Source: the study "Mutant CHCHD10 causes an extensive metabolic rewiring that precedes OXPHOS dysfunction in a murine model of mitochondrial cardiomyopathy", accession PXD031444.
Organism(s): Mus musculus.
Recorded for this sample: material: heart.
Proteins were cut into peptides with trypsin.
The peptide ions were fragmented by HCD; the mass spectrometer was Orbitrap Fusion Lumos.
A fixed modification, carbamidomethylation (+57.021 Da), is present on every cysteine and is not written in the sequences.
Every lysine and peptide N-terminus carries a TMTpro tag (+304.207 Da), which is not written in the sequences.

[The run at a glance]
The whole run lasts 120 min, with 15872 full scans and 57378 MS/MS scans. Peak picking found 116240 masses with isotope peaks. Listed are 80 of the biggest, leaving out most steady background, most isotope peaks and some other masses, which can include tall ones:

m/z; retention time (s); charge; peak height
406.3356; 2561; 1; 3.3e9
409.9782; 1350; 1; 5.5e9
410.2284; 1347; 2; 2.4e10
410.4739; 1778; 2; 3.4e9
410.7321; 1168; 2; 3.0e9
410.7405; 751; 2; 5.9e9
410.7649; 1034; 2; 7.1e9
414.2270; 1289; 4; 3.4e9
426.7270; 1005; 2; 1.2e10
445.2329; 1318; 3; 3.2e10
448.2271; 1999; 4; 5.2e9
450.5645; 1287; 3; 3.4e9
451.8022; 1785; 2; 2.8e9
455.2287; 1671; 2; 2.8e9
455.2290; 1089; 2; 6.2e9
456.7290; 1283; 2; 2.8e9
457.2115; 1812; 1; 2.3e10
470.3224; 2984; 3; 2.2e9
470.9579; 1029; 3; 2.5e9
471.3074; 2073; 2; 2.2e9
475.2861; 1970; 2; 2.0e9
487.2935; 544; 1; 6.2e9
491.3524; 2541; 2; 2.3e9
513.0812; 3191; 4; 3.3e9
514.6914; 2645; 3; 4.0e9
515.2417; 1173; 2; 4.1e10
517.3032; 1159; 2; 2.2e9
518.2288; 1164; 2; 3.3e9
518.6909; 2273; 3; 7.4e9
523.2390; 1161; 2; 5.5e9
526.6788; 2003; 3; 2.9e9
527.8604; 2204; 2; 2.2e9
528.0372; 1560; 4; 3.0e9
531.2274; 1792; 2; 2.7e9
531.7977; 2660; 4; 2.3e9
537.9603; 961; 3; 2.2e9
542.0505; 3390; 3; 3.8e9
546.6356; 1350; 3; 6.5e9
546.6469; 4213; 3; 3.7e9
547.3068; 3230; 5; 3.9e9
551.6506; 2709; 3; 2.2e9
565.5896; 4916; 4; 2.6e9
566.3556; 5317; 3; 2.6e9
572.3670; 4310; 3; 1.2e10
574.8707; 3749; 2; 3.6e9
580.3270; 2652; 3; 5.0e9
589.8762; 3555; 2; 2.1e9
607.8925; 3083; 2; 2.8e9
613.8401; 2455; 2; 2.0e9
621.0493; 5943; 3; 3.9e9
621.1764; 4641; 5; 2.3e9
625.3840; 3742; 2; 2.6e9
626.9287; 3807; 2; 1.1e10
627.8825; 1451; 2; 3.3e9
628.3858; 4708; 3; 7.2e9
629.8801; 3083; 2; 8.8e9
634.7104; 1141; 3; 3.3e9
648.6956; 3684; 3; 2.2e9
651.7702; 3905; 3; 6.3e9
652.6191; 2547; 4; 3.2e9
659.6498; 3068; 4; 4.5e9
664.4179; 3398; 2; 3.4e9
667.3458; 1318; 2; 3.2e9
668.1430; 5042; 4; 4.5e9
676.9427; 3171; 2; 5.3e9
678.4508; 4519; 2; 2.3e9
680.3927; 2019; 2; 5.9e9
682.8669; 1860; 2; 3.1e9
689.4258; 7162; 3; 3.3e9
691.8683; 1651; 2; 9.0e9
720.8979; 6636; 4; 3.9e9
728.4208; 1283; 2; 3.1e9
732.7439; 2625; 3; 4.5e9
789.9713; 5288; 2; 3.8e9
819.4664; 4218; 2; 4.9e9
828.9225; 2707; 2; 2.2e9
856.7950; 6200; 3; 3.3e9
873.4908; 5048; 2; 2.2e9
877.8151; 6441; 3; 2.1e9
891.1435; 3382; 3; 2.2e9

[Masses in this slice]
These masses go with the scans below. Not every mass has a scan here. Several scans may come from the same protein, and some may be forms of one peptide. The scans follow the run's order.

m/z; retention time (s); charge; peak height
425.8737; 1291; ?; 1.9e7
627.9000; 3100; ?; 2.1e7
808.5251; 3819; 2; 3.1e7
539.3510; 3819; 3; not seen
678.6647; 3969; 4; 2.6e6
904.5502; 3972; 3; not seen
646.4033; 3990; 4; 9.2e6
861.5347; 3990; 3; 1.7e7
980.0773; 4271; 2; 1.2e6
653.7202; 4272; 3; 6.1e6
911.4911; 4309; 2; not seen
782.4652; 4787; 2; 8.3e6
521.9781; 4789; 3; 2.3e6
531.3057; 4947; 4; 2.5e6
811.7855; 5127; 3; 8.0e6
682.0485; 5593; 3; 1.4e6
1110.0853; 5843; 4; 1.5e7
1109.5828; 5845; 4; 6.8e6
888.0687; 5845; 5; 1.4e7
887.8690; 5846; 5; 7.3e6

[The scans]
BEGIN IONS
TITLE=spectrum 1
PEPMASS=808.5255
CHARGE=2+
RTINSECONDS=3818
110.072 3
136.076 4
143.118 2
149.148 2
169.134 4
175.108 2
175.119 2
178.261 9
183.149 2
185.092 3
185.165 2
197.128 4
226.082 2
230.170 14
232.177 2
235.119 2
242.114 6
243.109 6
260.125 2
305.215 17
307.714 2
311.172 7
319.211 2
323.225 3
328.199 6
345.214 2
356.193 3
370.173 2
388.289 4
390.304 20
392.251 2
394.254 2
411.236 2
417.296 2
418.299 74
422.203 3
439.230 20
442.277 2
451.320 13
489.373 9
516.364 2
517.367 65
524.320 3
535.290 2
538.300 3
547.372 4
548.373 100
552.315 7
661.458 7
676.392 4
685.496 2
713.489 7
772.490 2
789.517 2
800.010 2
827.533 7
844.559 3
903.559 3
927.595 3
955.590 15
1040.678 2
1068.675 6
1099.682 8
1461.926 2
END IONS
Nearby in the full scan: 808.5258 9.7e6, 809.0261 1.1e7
ID: LVPVNQIPK
Estimated confidence: confident, 99%
From: von Willebrand factor A domain-containing protein 8 (Vwa8, Q8CC88)
What each peak is: 451.320: y1, 548.373: y2, 661.458: y3, 789.517: y4, 903.559: y5, 1099.682: y7, 418.299: b1, 517.367: b2, 713.489: b4, 827.533: b5, 955.590: b6, 1068.675: b7, 772.490: y4-NH3, 390.304: a1, 489.373: a2, 685.496: a4, 927.595: a6, 1040.678: a7, 800.010: precursor-NH3++, 169.134: internal VP-CO, 197.128: internal VP, 243.109: internal NQ, 311.172: internal PVN, 356.193: internal NQI, 439.230: internal PVNQ, 552.315: internal PVNQI, 305.215: cleaved tag

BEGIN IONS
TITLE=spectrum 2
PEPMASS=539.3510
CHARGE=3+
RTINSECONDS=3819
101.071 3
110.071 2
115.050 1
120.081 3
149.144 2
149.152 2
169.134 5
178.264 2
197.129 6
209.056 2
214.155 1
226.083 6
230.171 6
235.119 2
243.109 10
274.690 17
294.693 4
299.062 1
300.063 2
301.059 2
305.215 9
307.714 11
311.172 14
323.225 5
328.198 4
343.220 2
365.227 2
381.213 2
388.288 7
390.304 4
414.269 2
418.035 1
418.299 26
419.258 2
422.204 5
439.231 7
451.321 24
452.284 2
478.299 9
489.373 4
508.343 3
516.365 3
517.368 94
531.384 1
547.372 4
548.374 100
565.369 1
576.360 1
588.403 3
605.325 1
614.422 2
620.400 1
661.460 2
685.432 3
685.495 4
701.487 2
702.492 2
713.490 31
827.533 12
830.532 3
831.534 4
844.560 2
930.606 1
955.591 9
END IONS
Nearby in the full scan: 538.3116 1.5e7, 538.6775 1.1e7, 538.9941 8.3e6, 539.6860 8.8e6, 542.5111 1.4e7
Same neutral mass as scan 1, in a different charge state and at about the same time. The peaks in common include scan 1's b1, b2, b4, b5, b6, y1, y2 and y3.
ID: LVPVNQIPK
Estimated confidence: confident, 99%
From: von Willebrand factor A domain-containing protein 8 (Vwa8, Q8CC88)
What each peak is: 451.321: y1, 548.374: y2, 274.690: y2++, 661.460: y3, 452.284: y5++, 418.299: b1, 517.368: b2, 614.422: b3, 713.490: b4, 827.533: b5, 955.591: b6, 390.304: a1, 489.373: a2, 685.495: a4, 169.134: internal VP-CO, 197.129: internal VP, 243.109: internal NQ, 311.172: internal PVN, 439.231: internal PVNQ, 101.071: immonium Q, 305.215: cleaved tag

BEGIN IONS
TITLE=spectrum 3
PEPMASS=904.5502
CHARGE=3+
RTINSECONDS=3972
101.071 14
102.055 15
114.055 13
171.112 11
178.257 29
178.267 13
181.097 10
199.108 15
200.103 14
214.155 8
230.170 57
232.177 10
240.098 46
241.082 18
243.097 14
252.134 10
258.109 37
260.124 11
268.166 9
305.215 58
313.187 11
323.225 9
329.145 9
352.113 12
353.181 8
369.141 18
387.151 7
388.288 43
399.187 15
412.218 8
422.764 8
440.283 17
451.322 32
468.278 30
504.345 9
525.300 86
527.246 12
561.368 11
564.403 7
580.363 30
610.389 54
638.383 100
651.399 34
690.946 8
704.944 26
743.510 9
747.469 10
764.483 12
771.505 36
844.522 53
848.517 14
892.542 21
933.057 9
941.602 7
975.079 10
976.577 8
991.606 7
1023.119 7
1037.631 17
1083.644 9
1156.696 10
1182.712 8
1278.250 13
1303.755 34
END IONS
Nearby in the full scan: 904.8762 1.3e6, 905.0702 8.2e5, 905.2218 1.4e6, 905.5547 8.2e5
ID: YGIPIGAKPTNVQLAKE
Estimated confidence: confident, 99%
From: von Willebrand factor A domain-containing protein 8 (Vwa8, Q8CC88)
What each peak is: 580.363: y2, 651.399: y3, 764.483: y4, 892.542: y5, 991.606: y6, 1303.755: y9, 1037.631: y14++, 468.278: b1, 525.300: b2, 638.383: b3, 848.517: b5, 976.577: b7, 704.944: b8++, 440.283: a1, 610.389: a3, 268.166: internal GIP, 313.187: internal QLA, 412.218: internal PTNV, 561.368: internal GAK, 771.505: internal PIGAK, 101.071: immonium Q, 102.055: immonium E, 305.215: cleaved tag

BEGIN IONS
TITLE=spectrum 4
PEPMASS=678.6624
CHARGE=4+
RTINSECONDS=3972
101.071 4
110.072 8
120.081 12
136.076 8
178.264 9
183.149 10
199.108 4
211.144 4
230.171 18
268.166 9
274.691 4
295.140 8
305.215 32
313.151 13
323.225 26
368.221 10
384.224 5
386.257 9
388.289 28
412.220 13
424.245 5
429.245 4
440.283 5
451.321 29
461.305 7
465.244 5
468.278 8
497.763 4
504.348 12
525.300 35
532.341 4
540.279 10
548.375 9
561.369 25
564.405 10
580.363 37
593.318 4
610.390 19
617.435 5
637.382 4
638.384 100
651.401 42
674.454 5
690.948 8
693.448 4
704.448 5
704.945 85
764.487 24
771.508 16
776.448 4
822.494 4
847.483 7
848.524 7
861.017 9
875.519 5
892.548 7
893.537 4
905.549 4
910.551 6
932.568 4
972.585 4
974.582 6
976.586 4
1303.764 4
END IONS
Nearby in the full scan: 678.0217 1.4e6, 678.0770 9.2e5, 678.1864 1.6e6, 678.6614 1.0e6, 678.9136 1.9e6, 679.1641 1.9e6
The same neutral mass as scan 3, in a different charge state and at about the same time. The peaks in common include scan 3's b5, b7, b8++, y2, y3, y4, y5 and y9.
ID: YGIPIGAKPTNVQLAKE
Estimated confidence: confident, 99%
From: von Willebrand factor A domain-containing protein 8 (Vwa8, Q8CC88)
What each peak is: 580.363: y2, 651.401: y3, 764.487: y4, 892.548: y5, 1303.764: y9, 932.568: y12++, 468.278: b1, 525.300: b2, 638.384: b3, 848.524: b5, 905.549: b6, 976.586: b7, 704.945: b8++, 861.017: b11++, 910.551: b12++, 974.582: b13++, 875.519: y5-NH3, 440.283: a1, 610.390: a3, 183.149: internal IP-CO, 199.108: internal PT, 211.144: internal IP, 268.166: internal GIP, 295.140: internal PTN-H2O, 313.151: internal PTN, 412.220: internal PTNV, 504.348: internal AK, 540.279: internal PTNVQ, 561.369: internal GAK, 617.435: internal LAK, 674.454: internal IGAK, 771.508: internal PIGAK, 101.071: immonium Q, 136.076: immonium Y, 305.215: cleaved tag

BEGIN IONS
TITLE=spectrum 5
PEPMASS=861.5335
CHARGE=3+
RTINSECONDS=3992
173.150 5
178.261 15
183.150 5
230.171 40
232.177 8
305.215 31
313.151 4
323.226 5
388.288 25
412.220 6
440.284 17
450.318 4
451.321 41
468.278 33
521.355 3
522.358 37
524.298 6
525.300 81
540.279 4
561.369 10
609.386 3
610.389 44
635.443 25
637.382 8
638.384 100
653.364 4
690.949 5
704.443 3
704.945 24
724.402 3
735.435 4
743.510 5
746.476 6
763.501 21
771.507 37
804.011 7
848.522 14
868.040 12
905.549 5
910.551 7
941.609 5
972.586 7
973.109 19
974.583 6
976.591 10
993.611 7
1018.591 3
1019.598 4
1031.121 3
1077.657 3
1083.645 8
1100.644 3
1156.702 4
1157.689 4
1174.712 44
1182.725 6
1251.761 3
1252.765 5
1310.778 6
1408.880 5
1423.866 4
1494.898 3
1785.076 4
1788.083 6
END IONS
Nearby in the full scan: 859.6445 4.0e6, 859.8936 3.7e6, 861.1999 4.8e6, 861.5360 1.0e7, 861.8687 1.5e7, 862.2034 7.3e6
Against scan 4, the neutral mass is about 129.04 Da lighter. Shared peaks include scan 4's b1, b2, b3, b5, b6, b8++, b12++ and b13++. Moved by the same mass: scan 4's y2 to 451.321 (y1 here), y3 to 522.358 (y2 here), y4 to 635.443 (y3 here), y5 to 763.501 (y4 here), y9 to 1174.712 (y8 here).
ID: YGIPIGAKPTNVQLAK
Estimated confidence: confident, 99%
From: von Willebrand factor A domain-containing protein 8 (Vwa8, Q8CC88)
What each peak is: 451.321: y1, 522.358: y2, 635.443: y3, 763.501: y4, 1077.657: y7, 1174.712: y8, 804.011: y9++, 868.040: y11++, 973.109: y13++, 468.278: b1, 525.300: b2, 638.384: b3, 735.435: b4, 848.522: b5, 905.549: b6, 1408.880: b8, 704.945: b8++, 910.551: b12++, 974.583: b13++, 1031.121: b14++, 746.476: y4-NH3, 1156.702: y8-H2O, 1157.689: y8-NH3, 440.284: a1, 610.389: a3, 313.151: internal PTN, 412.220: internal PTNV, 540.279: internal PTNVQ, 561.369: internal GAK, 653.364: internal PTNVQL, 771.507: internal PIGAK, 305.215: cleaved tag

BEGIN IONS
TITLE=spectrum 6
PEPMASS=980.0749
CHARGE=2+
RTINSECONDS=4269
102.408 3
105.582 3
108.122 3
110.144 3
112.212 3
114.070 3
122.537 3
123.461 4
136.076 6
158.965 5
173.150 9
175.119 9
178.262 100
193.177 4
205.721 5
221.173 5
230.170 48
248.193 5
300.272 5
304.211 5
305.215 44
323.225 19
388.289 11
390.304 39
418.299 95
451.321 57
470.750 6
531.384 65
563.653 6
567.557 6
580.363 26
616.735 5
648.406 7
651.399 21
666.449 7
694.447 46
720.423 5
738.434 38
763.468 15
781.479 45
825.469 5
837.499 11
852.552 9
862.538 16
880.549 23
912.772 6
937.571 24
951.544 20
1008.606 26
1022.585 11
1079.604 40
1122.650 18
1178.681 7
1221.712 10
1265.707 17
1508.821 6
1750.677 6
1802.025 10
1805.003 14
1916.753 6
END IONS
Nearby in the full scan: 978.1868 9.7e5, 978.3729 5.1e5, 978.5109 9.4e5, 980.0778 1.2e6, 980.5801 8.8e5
ID: LLYSVGANVSAEK
Estimated confidence: confident, 99%
From: von Willebrand factor A domain-containing protein 8 (Vwa8, Q8CC88)
What each peak is: 451.321: y1, 580.363: y2, 651.399: y3, 738.434: y4, 837.499: y5, 951.544: y6, 1022.585: y7, 1079.604: y8, 1178.681: y9, 1265.707: y10, 418.299: b1, 531.384: b2, 694.447: b3, 781.479: b4, 880.549: b5, 937.571: b6, 1008.606: b7, 1122.650: b8, 1221.712: b9, 1508.821: b12, 720.423: y4-H2O, 763.468: b4-H2O, 862.538: b5-H2O, 390.304: a1, 666.449: a3, 852.552: a5, 136.076: immonium Y, 305.215: cleaved tag

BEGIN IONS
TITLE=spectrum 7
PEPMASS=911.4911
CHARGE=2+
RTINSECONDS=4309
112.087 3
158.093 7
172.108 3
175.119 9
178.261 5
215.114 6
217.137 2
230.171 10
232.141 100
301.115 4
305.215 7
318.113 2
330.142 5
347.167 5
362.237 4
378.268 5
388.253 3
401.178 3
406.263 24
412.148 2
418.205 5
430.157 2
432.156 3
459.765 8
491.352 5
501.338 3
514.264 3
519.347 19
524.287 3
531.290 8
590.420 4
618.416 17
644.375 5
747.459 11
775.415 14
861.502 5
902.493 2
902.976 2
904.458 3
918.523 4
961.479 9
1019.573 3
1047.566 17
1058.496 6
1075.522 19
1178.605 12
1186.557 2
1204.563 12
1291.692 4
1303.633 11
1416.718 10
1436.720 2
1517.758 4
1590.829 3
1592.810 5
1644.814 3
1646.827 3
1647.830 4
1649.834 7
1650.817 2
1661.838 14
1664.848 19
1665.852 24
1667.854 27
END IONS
ID: TLVENGEMILADGR
Estimated confidence: confident, 99%
From: von Willebrand factor A domain-containing protein 8 (Vwa8, Q8CC88)
What each peak is: 175.119: y1, 232.141: y2, 347.167: y3, 418.205: y4, 531.290: y5, 644.375: y6, 775.415: y7, 904.458: y8, 961.479: y9, 1075.522: y10, 1204.563: y11, 1303.633: y12, 1416.718: y13, 406.263: b1, 519.347: b2, 618.416: b3, 747.459: b4, 861.502: b5, 918.523: b6, 1047.566: b7, 1178.605: b8, 1291.692: b9, 1590.829: b12, 158.093: y1-NH3, 215.114: y2-NH3, 330.142: y3-NH3, 401.178: y4-NH3, 514.264: y5-NH3, 1058.496: y10-NH3, 1186.557: y11-H2O, 501.338: b2-H2O, 378.268: a1, 491.352: a2, 590.420: a3, 1019.573: a7, 902.493: precursor-H2O++, 902.976: precursor-NH3++, 301.115: internal ENG, 318.113: internal GEM, 430.157: internal ENGE, 432.156: internal NGEM, 112.087: immonium R-NH3, 305.215: cleaved tag

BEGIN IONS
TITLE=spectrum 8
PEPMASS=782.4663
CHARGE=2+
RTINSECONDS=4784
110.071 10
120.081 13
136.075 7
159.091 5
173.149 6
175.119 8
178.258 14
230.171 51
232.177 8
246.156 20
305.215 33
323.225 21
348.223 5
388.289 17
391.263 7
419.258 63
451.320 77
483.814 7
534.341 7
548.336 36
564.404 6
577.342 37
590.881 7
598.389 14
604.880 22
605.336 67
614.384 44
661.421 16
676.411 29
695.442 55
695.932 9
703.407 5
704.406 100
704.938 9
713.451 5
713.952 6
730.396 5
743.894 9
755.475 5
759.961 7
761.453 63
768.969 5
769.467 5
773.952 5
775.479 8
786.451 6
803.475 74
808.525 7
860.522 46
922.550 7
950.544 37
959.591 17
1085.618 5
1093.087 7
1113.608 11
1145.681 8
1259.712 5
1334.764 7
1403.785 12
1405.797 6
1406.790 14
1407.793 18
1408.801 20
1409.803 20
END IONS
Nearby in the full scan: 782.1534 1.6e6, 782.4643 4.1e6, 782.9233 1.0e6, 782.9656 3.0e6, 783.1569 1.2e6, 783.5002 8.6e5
ID: NWVVFYK
Estimated confidence: confident, 99%
From: von Willebrand factor A domain-containing protein 8 (Vwa8, Q8CC88)
What each peak is: 451.320: y1, 614.384: y2, 761.453: y3, 860.522: y4, 959.591: y5, 419.258: b1, 605.336: b2, 704.406: b3, 803.475: b4, 950.544: b5, 1113.608: b6, 786.451: b4-NH3, 391.263: a1, 577.342: a2, 676.411: a3, 775.479: a4, 922.550: a5, 1085.618: a6, 773.952: precursor-NH3++, 120.081: immonium F, 136.075: immonium Y, 159.091: immonium W, 305.215: cleaved tag

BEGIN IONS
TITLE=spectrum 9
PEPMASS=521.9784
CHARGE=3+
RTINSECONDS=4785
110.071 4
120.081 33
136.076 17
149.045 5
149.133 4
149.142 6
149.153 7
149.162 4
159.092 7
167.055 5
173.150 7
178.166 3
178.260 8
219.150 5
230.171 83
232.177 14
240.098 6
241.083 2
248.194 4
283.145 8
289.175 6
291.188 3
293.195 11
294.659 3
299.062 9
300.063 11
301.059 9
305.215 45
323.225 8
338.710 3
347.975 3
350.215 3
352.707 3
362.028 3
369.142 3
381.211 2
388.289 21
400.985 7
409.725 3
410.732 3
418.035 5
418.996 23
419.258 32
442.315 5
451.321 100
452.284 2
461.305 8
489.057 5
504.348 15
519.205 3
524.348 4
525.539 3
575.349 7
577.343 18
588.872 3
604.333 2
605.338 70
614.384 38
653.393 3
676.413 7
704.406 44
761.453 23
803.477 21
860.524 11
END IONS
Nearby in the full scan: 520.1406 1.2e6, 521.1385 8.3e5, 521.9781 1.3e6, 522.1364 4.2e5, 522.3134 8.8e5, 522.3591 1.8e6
Same neutral mass as scan 8, at another charge and at about the same time. Shared peaks include that scan's b1, b2, b3, b4, y1, y2, y3 and y4.
ID: NWVVFYK
Estimated confidence: confident, 99%
From: von Willebrand factor A domain-containing protein 8 (Vwa8, Q8CC88)
What each peak is: 451.321: y1, 614.384: y2, 761.453: y3, 860.524: y4, 419.258: b1, 605.338: b2, 704.406: b3, 803.477: b4, 577.343: a2, 676.413: a3, 120.081: immonium F, 136.076: immonium Y, 159.092: immonium W, 305.215: cleaved tag

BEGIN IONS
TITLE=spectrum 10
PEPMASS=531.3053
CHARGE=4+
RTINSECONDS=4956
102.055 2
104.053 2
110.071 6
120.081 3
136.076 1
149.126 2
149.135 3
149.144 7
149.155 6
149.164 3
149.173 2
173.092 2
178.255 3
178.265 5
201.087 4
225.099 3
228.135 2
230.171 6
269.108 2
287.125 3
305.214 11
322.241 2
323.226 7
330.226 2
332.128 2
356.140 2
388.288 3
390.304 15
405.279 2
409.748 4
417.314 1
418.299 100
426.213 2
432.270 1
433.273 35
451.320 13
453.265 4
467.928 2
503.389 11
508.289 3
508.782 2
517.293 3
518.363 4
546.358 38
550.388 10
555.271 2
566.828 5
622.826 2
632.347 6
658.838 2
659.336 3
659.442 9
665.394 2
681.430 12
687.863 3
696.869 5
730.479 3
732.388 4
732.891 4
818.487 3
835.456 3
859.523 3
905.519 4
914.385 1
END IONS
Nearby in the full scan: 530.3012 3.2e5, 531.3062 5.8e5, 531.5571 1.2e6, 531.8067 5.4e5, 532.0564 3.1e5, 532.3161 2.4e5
ID: QLLAEMVQSHMVK
Estimated confidence: confident, 99%
From: von Willebrand factor A domain-containing protein 8 (Vwa8, Q8CC88)
What each peak is: 451.320: y1, 550.388: y2, 681.430: y3, 818.487: y4, 409.748: y4++, 905.519: y5, 453.265: y5++, 517.293: y6++, 566.828: y7++, 632.347: y8++, 696.869: y9++, 732.388: y10++, 433.273: b1, 546.358: b2, 659.442: b3, 730.479: b4, 859.523: b5, 508.289: y6-H2O++, 508.782: y6-NH3++, 687.863: y9-H2O++, 405.279: a1, 518.363: a2, 173.092: internal AE-CO, 201.087: internal AE, 225.099: internal SH, 228.135: internal VQ, 269.108: internal HM, 332.128: internal AEM, 356.140: internal SHM, 102.055: immonium E, 104.053: immonium M, 110.071: immonium H, 305.214: cleaved tag, 732.891: y10++ isotope

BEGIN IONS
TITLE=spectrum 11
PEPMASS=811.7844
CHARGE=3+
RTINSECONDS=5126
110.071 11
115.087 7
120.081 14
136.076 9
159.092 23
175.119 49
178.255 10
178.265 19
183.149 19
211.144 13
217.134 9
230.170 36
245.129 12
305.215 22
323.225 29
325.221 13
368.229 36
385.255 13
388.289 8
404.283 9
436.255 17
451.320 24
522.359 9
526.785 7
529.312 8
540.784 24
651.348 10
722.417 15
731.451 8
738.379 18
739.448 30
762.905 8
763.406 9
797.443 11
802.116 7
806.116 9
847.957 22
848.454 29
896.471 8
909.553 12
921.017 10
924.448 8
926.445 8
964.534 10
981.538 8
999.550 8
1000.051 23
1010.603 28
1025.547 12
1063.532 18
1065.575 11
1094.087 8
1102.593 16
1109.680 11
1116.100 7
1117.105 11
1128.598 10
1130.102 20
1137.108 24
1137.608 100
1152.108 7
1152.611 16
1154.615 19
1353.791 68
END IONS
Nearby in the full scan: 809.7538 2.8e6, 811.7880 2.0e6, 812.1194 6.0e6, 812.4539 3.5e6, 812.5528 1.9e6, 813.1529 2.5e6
ID: MASGSWRPFVTVAPLGSPLR
Estimated confidence: confident, 99%
From: von Willebrand factor A domain-containing protein 8 (Vwa8, Q8CC88)
What each peak is: 175.119: y1, 385.255: y3, 529.312: y5, 739.448: y7, 909.553: y9, 1010.603: y10, 1109.680: y11, 1353.791: y13, 999.550: y19++, 436.255: b1, 651.348: b4, 738.379: b5, 924.448: b6, 540.784: b7++, 762.905: b11++, 847.957: b13++, 896.471: b14++, 981.538: b16++, 368.229: y3-NH3, 722.417: y7-NH3, 1063.532: b7-NH3, 806.116: precursor-NH3+++, 183.149: internal PL-CO, 211.144: internal PL, 217.134: internal PF-CO, 245.129: internal PF, 120.081: immonium F, 159.092: immonium W, 305.215: cleaved tag, 763.406: b11++ isotope, 848.454: b13++ isotope

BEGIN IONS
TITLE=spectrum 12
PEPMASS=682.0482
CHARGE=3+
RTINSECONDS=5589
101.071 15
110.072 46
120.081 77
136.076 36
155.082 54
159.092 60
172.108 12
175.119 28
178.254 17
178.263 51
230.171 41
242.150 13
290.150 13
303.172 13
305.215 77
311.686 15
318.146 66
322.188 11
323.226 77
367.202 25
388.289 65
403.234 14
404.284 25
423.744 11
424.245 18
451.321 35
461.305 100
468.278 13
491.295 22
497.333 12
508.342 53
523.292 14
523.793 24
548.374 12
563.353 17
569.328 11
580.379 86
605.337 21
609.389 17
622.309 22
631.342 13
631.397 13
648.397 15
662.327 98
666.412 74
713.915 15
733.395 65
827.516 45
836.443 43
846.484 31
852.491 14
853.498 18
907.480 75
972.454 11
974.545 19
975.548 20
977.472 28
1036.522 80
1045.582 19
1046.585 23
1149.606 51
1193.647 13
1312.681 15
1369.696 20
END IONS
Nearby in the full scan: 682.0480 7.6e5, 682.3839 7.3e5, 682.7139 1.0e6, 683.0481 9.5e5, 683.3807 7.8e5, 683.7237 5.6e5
ID: WNQLQAFWGTGK
Estimated confidence: confident, 99%
From: Nuclear pore complex protein Nup54 (Nup54, Q8BTS4)
What each peak is: 451.321: y1, 508.342: y2, 609.389: y3, 666.412: y4, 852.491: y5, 491.295: b1, 605.337: b2, 733.395: b3, 846.484: b4, 974.545: b5, 1045.582: b6, 648.397: y4-H2O, 101.071: immonium Q, 120.081: immonium F, 159.092: immonium W, 305.215: cleaved tag, 975.548: b5 isotope, 1046.585: b6 isotope

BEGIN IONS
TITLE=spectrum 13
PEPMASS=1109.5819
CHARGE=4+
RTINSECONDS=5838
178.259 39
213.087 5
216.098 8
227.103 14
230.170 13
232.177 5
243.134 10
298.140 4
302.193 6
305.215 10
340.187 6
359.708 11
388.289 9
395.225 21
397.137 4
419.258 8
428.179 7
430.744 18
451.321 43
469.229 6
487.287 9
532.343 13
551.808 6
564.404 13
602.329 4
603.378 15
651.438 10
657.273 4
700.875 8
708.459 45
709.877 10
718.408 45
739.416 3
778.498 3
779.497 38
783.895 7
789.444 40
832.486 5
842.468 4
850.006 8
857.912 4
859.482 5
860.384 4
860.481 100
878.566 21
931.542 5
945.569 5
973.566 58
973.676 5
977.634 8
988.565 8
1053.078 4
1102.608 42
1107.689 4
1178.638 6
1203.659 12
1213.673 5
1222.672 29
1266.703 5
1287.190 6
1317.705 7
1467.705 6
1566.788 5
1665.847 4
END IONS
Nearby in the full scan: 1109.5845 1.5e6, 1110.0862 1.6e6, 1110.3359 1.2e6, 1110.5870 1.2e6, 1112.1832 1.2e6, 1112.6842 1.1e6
ID: NLADAAIETNTEDSLEPELENYKCEVVAGSLK
Estimated confidence: confident, 99%
From: von Willebrand factor A domain-containing protein 8 (Vwa8, Q8CC88)
What each peak is: 451.321: y1, 564.404: y2, 651.438: y3, 708.459: y4, 779.497: y5, 878.566: y6, 977.634: y7, 1266.703: y9, 850.006: y10++, 931.542: y11++, 988.565: y12++, 1053.078: y13++, 1222.672: y16++, 1287.190: y17++, 419.258: b1, 532.343: b2, 603.378: b3, 718.408: b4, 789.444: b5, 860.481: b6, 973.566: b7, 1102.608: b8, 1203.659: b9, 1317.705: b10, 1213.673: y16-H2O++, 842.468: b6-H2O, 832.486: a6, 945.569: a7, 216.098: internal TN, 227.103: internal EP, 243.134: internal IE, 340.187: internal LEP, 469.229: internal LEPE, 305.215: cleaved tag

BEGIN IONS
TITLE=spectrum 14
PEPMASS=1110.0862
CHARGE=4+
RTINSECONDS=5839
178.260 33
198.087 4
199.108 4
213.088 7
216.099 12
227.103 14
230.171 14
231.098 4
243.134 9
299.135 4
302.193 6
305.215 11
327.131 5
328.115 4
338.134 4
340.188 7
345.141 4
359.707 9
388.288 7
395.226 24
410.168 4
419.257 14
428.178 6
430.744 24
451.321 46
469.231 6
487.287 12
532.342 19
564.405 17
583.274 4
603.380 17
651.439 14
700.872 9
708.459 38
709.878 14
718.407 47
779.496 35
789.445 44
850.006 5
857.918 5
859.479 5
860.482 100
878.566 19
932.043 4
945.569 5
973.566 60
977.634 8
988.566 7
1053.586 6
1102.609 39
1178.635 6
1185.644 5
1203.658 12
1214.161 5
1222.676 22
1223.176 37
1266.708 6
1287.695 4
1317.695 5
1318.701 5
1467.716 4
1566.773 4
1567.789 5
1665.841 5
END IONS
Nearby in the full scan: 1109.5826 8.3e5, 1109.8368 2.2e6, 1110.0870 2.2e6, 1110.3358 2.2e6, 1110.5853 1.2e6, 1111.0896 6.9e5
ID: NLADAAIETNTEDSLEPELENYKCEVVAGSLK selected as M+2
Estimated confidence: probable, 95%
From: von Willebrand factor A domain-containing protein 8 (Vwa8, Q8CC88)
What each peak is: 451.321: y1, 564.405: y2, 651.439: y3, 708.459: y4, 779.496: y5, 878.566: y6, 977.634: y7, 1266.708: y9, 850.006: y10++, 988.566: y12++, 1222.676: y16++, 419.257: b1, 532.342: b2, 603.380: b3, 718.407: b4, 789.445: b5, 860.482: b6, 973.566: b7, 1102.609: b8, 1203.658: b9, 1317.695: b10, 1214.161: y16-NH3++, 1185.644: b9-H2O, 945.569: a7, 198.087: internal TN-H2O, 199.108: internal EP-CO, 213.088: internal ET-H2O, 216.099: internal TN, 227.103: internal EP, 231.098: internal ET, 243.134: internal IE, 327.131: internal ETN-H2O, 340.188: internal LEP, 345.141: internal ETN, 469.231: internal LEPE, 583.274: internal PELEN, 305.215: cleaved tag, 1223.176: y16++ isotope, 1318.701: b10 isotope

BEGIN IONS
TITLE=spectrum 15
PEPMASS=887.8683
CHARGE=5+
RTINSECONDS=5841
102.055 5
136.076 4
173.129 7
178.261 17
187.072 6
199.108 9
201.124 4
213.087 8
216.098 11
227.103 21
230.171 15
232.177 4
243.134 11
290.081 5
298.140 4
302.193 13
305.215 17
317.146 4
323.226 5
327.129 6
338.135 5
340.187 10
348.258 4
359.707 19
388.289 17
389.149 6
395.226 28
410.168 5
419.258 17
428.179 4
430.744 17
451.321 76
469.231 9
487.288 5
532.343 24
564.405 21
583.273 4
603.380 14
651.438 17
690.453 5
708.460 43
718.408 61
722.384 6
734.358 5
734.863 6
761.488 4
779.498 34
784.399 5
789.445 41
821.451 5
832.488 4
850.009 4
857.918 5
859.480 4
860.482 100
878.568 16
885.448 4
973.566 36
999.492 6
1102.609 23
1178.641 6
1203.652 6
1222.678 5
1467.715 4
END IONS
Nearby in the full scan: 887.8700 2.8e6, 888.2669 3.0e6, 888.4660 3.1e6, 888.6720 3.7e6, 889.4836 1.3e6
Same neutral mass as scan 13, in a different charge state and at about the same time. The peaks in common include that scan's y1, y2, y3, y4, y5, y6, y10++ and y16++.
ID: NLADAAIETNTEDSLEPELENYKCEVVAGSLK
Estimated confidence: confident, 99%
From: von Willebrand factor A domain-containing protein 8 (Vwa8, Q8CC88)
What each peak is: 451.321: y1, 564.405: y2, 651.438: y3, 708.460: y4, 779.498: y5, 878.568: y6, 850.009: y10++, 1222.678: y16++, 419.258: b1, 532.343: b2, 603.380: b3, 718.408: b4, 789.445: b5, 860.482: b6, 973.566: b7, 1102.609: b8, 1203.652: b9, 690.453: y4-H2O, 761.488: y5-H2O, 832.488: a6, 173.129: internal SL-CO, 187.072: internal AD, 199.108: internal EP-CO, 201.124: internal SL, 216.098: internal TN, 227.103: internal EP, 243.134: internal IE, 290.081: internal CE, 317.146: internal TNT, 340.187: internal LEP, 389.149: internal CEV, 469.231: internal LEPE, 583.273: internal PELEN, 722.384: internal KCE, 821.451: internal KCEV, 885.448: internal YKCE, 102.055: immonium E, 136.076: immonium Y, 305.215: cleaved tag

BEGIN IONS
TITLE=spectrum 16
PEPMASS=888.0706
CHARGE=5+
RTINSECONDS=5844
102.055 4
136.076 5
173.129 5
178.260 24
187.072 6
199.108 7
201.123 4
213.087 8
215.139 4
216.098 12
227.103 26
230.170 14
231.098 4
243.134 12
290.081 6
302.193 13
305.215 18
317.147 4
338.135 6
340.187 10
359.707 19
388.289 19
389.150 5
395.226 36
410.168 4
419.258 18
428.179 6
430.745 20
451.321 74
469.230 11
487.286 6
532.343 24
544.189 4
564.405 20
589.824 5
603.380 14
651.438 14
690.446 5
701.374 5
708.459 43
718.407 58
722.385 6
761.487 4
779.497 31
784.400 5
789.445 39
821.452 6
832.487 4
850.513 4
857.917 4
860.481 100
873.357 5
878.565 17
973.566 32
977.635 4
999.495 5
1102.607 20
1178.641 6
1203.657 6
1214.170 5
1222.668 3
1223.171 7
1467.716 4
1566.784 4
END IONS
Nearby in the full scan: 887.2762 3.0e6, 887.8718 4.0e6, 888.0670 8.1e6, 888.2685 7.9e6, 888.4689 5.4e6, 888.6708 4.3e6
ID: NLADAAIETNTEDSLEPELENYKCEVVAGSLK selected as M+1
Estimated confidence: probable, 90%
From: von Willebrand factor A domain-containing protein 8 (Vwa8, Q8CC88)
What each peak is: 451.321: y1, 564.405: y2, 651.438: y3, 708.459: y4, 779.497: y5, 878.565: y6, 977.635: y7, 1222.668: y16++, 419.258: b1, 532.343: b2, 603.380: b3, 718.407: b4, 789.445: b5, 860.481: b6, 973.566: b7, 1102.607: b8, 1203.657: b9, 690.446: y4-H2O, 761.487: y5-H2O, 1214.170: y16-NH3++, 701.374: b4-NH3, 832.487: a6, 173.129: internal SL-CO, 187.072: internal AD, 199.108: internal EP-CO, 201.123: internal SL, 213.087: internal ET-H2O, 215.139: internal IE-CO, 216.098: internal TN, 227.103: internal EP, 231.098: internal ET, 243.134: internal IE, 290.081: internal CE, 317.147: internal TNT, 340.187: internal LEP, 389.150: internal CEV, 469.230: internal LEPE, 722.385: internal KCE, 821.452: internal KCEV, 102.055: immonium E, 136.076: immonium Y, 305.215: cleaved tag, 1223.171: y16++ isotope

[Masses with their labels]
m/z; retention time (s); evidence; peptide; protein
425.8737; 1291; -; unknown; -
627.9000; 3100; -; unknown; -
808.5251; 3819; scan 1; LVPVNQIPK; Vwa8
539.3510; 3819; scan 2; LVPVNQIPK; Vwa8
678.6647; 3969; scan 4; YGIPIGAKPTNVQLAKE; Vwa8
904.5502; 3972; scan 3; YGIPIGAKPTNVQLAKE; Vwa8
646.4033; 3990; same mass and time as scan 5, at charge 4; YGIPIGAKPTNVQLAK; Vwa8
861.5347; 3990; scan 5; YGIPIGAKPTNVQLAK; Vwa8
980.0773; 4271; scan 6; LLYSVGANVSAEK; Vwa8
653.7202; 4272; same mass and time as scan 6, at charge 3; LLYSVGANVSAEK; Vwa8
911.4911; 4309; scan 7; TLVENGEMILADGR; Vwa8
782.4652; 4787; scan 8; NWVVFYK; Vwa8
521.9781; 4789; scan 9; NWVVFYK; Vwa8
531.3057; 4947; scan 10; QLLAEMVQSHMVK; Vwa8
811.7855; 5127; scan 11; MASGSWRPFVTVAPLGSPLR; Vwa8
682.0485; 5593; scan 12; WNQLQAFWGTGK; Nup54
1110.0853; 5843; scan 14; NLADAAIETNTEDSLEPELENYKCEVVAGSLK selected as M+2; Vwa8
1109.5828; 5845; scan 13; NLADAAIETNTEDSLEPELENYKCEVVAGSLK; Vwa8
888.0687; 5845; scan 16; NLADAAIETNTEDSLEPELENYKCEVVAGSLK selected as M+1; Vwa8
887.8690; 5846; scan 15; NLADAAIETNTEDSLEPELENYKCEVVAGSLK; Vwa8

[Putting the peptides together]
- Scans 1, 2, 3, 4, 5, 6, 7, 8, 9, 10, 11, 13, 14, 15 and 16: 9 peptides of von Willebrand factor A domain-containing protein 8 (Vwa8, Q8CC88). These scans cover residues 276-288, 428-440, 700-731, 861-874, 1022-1038, 1159-1178, 1237-1243 and 1772-1780 of its 1905 residues.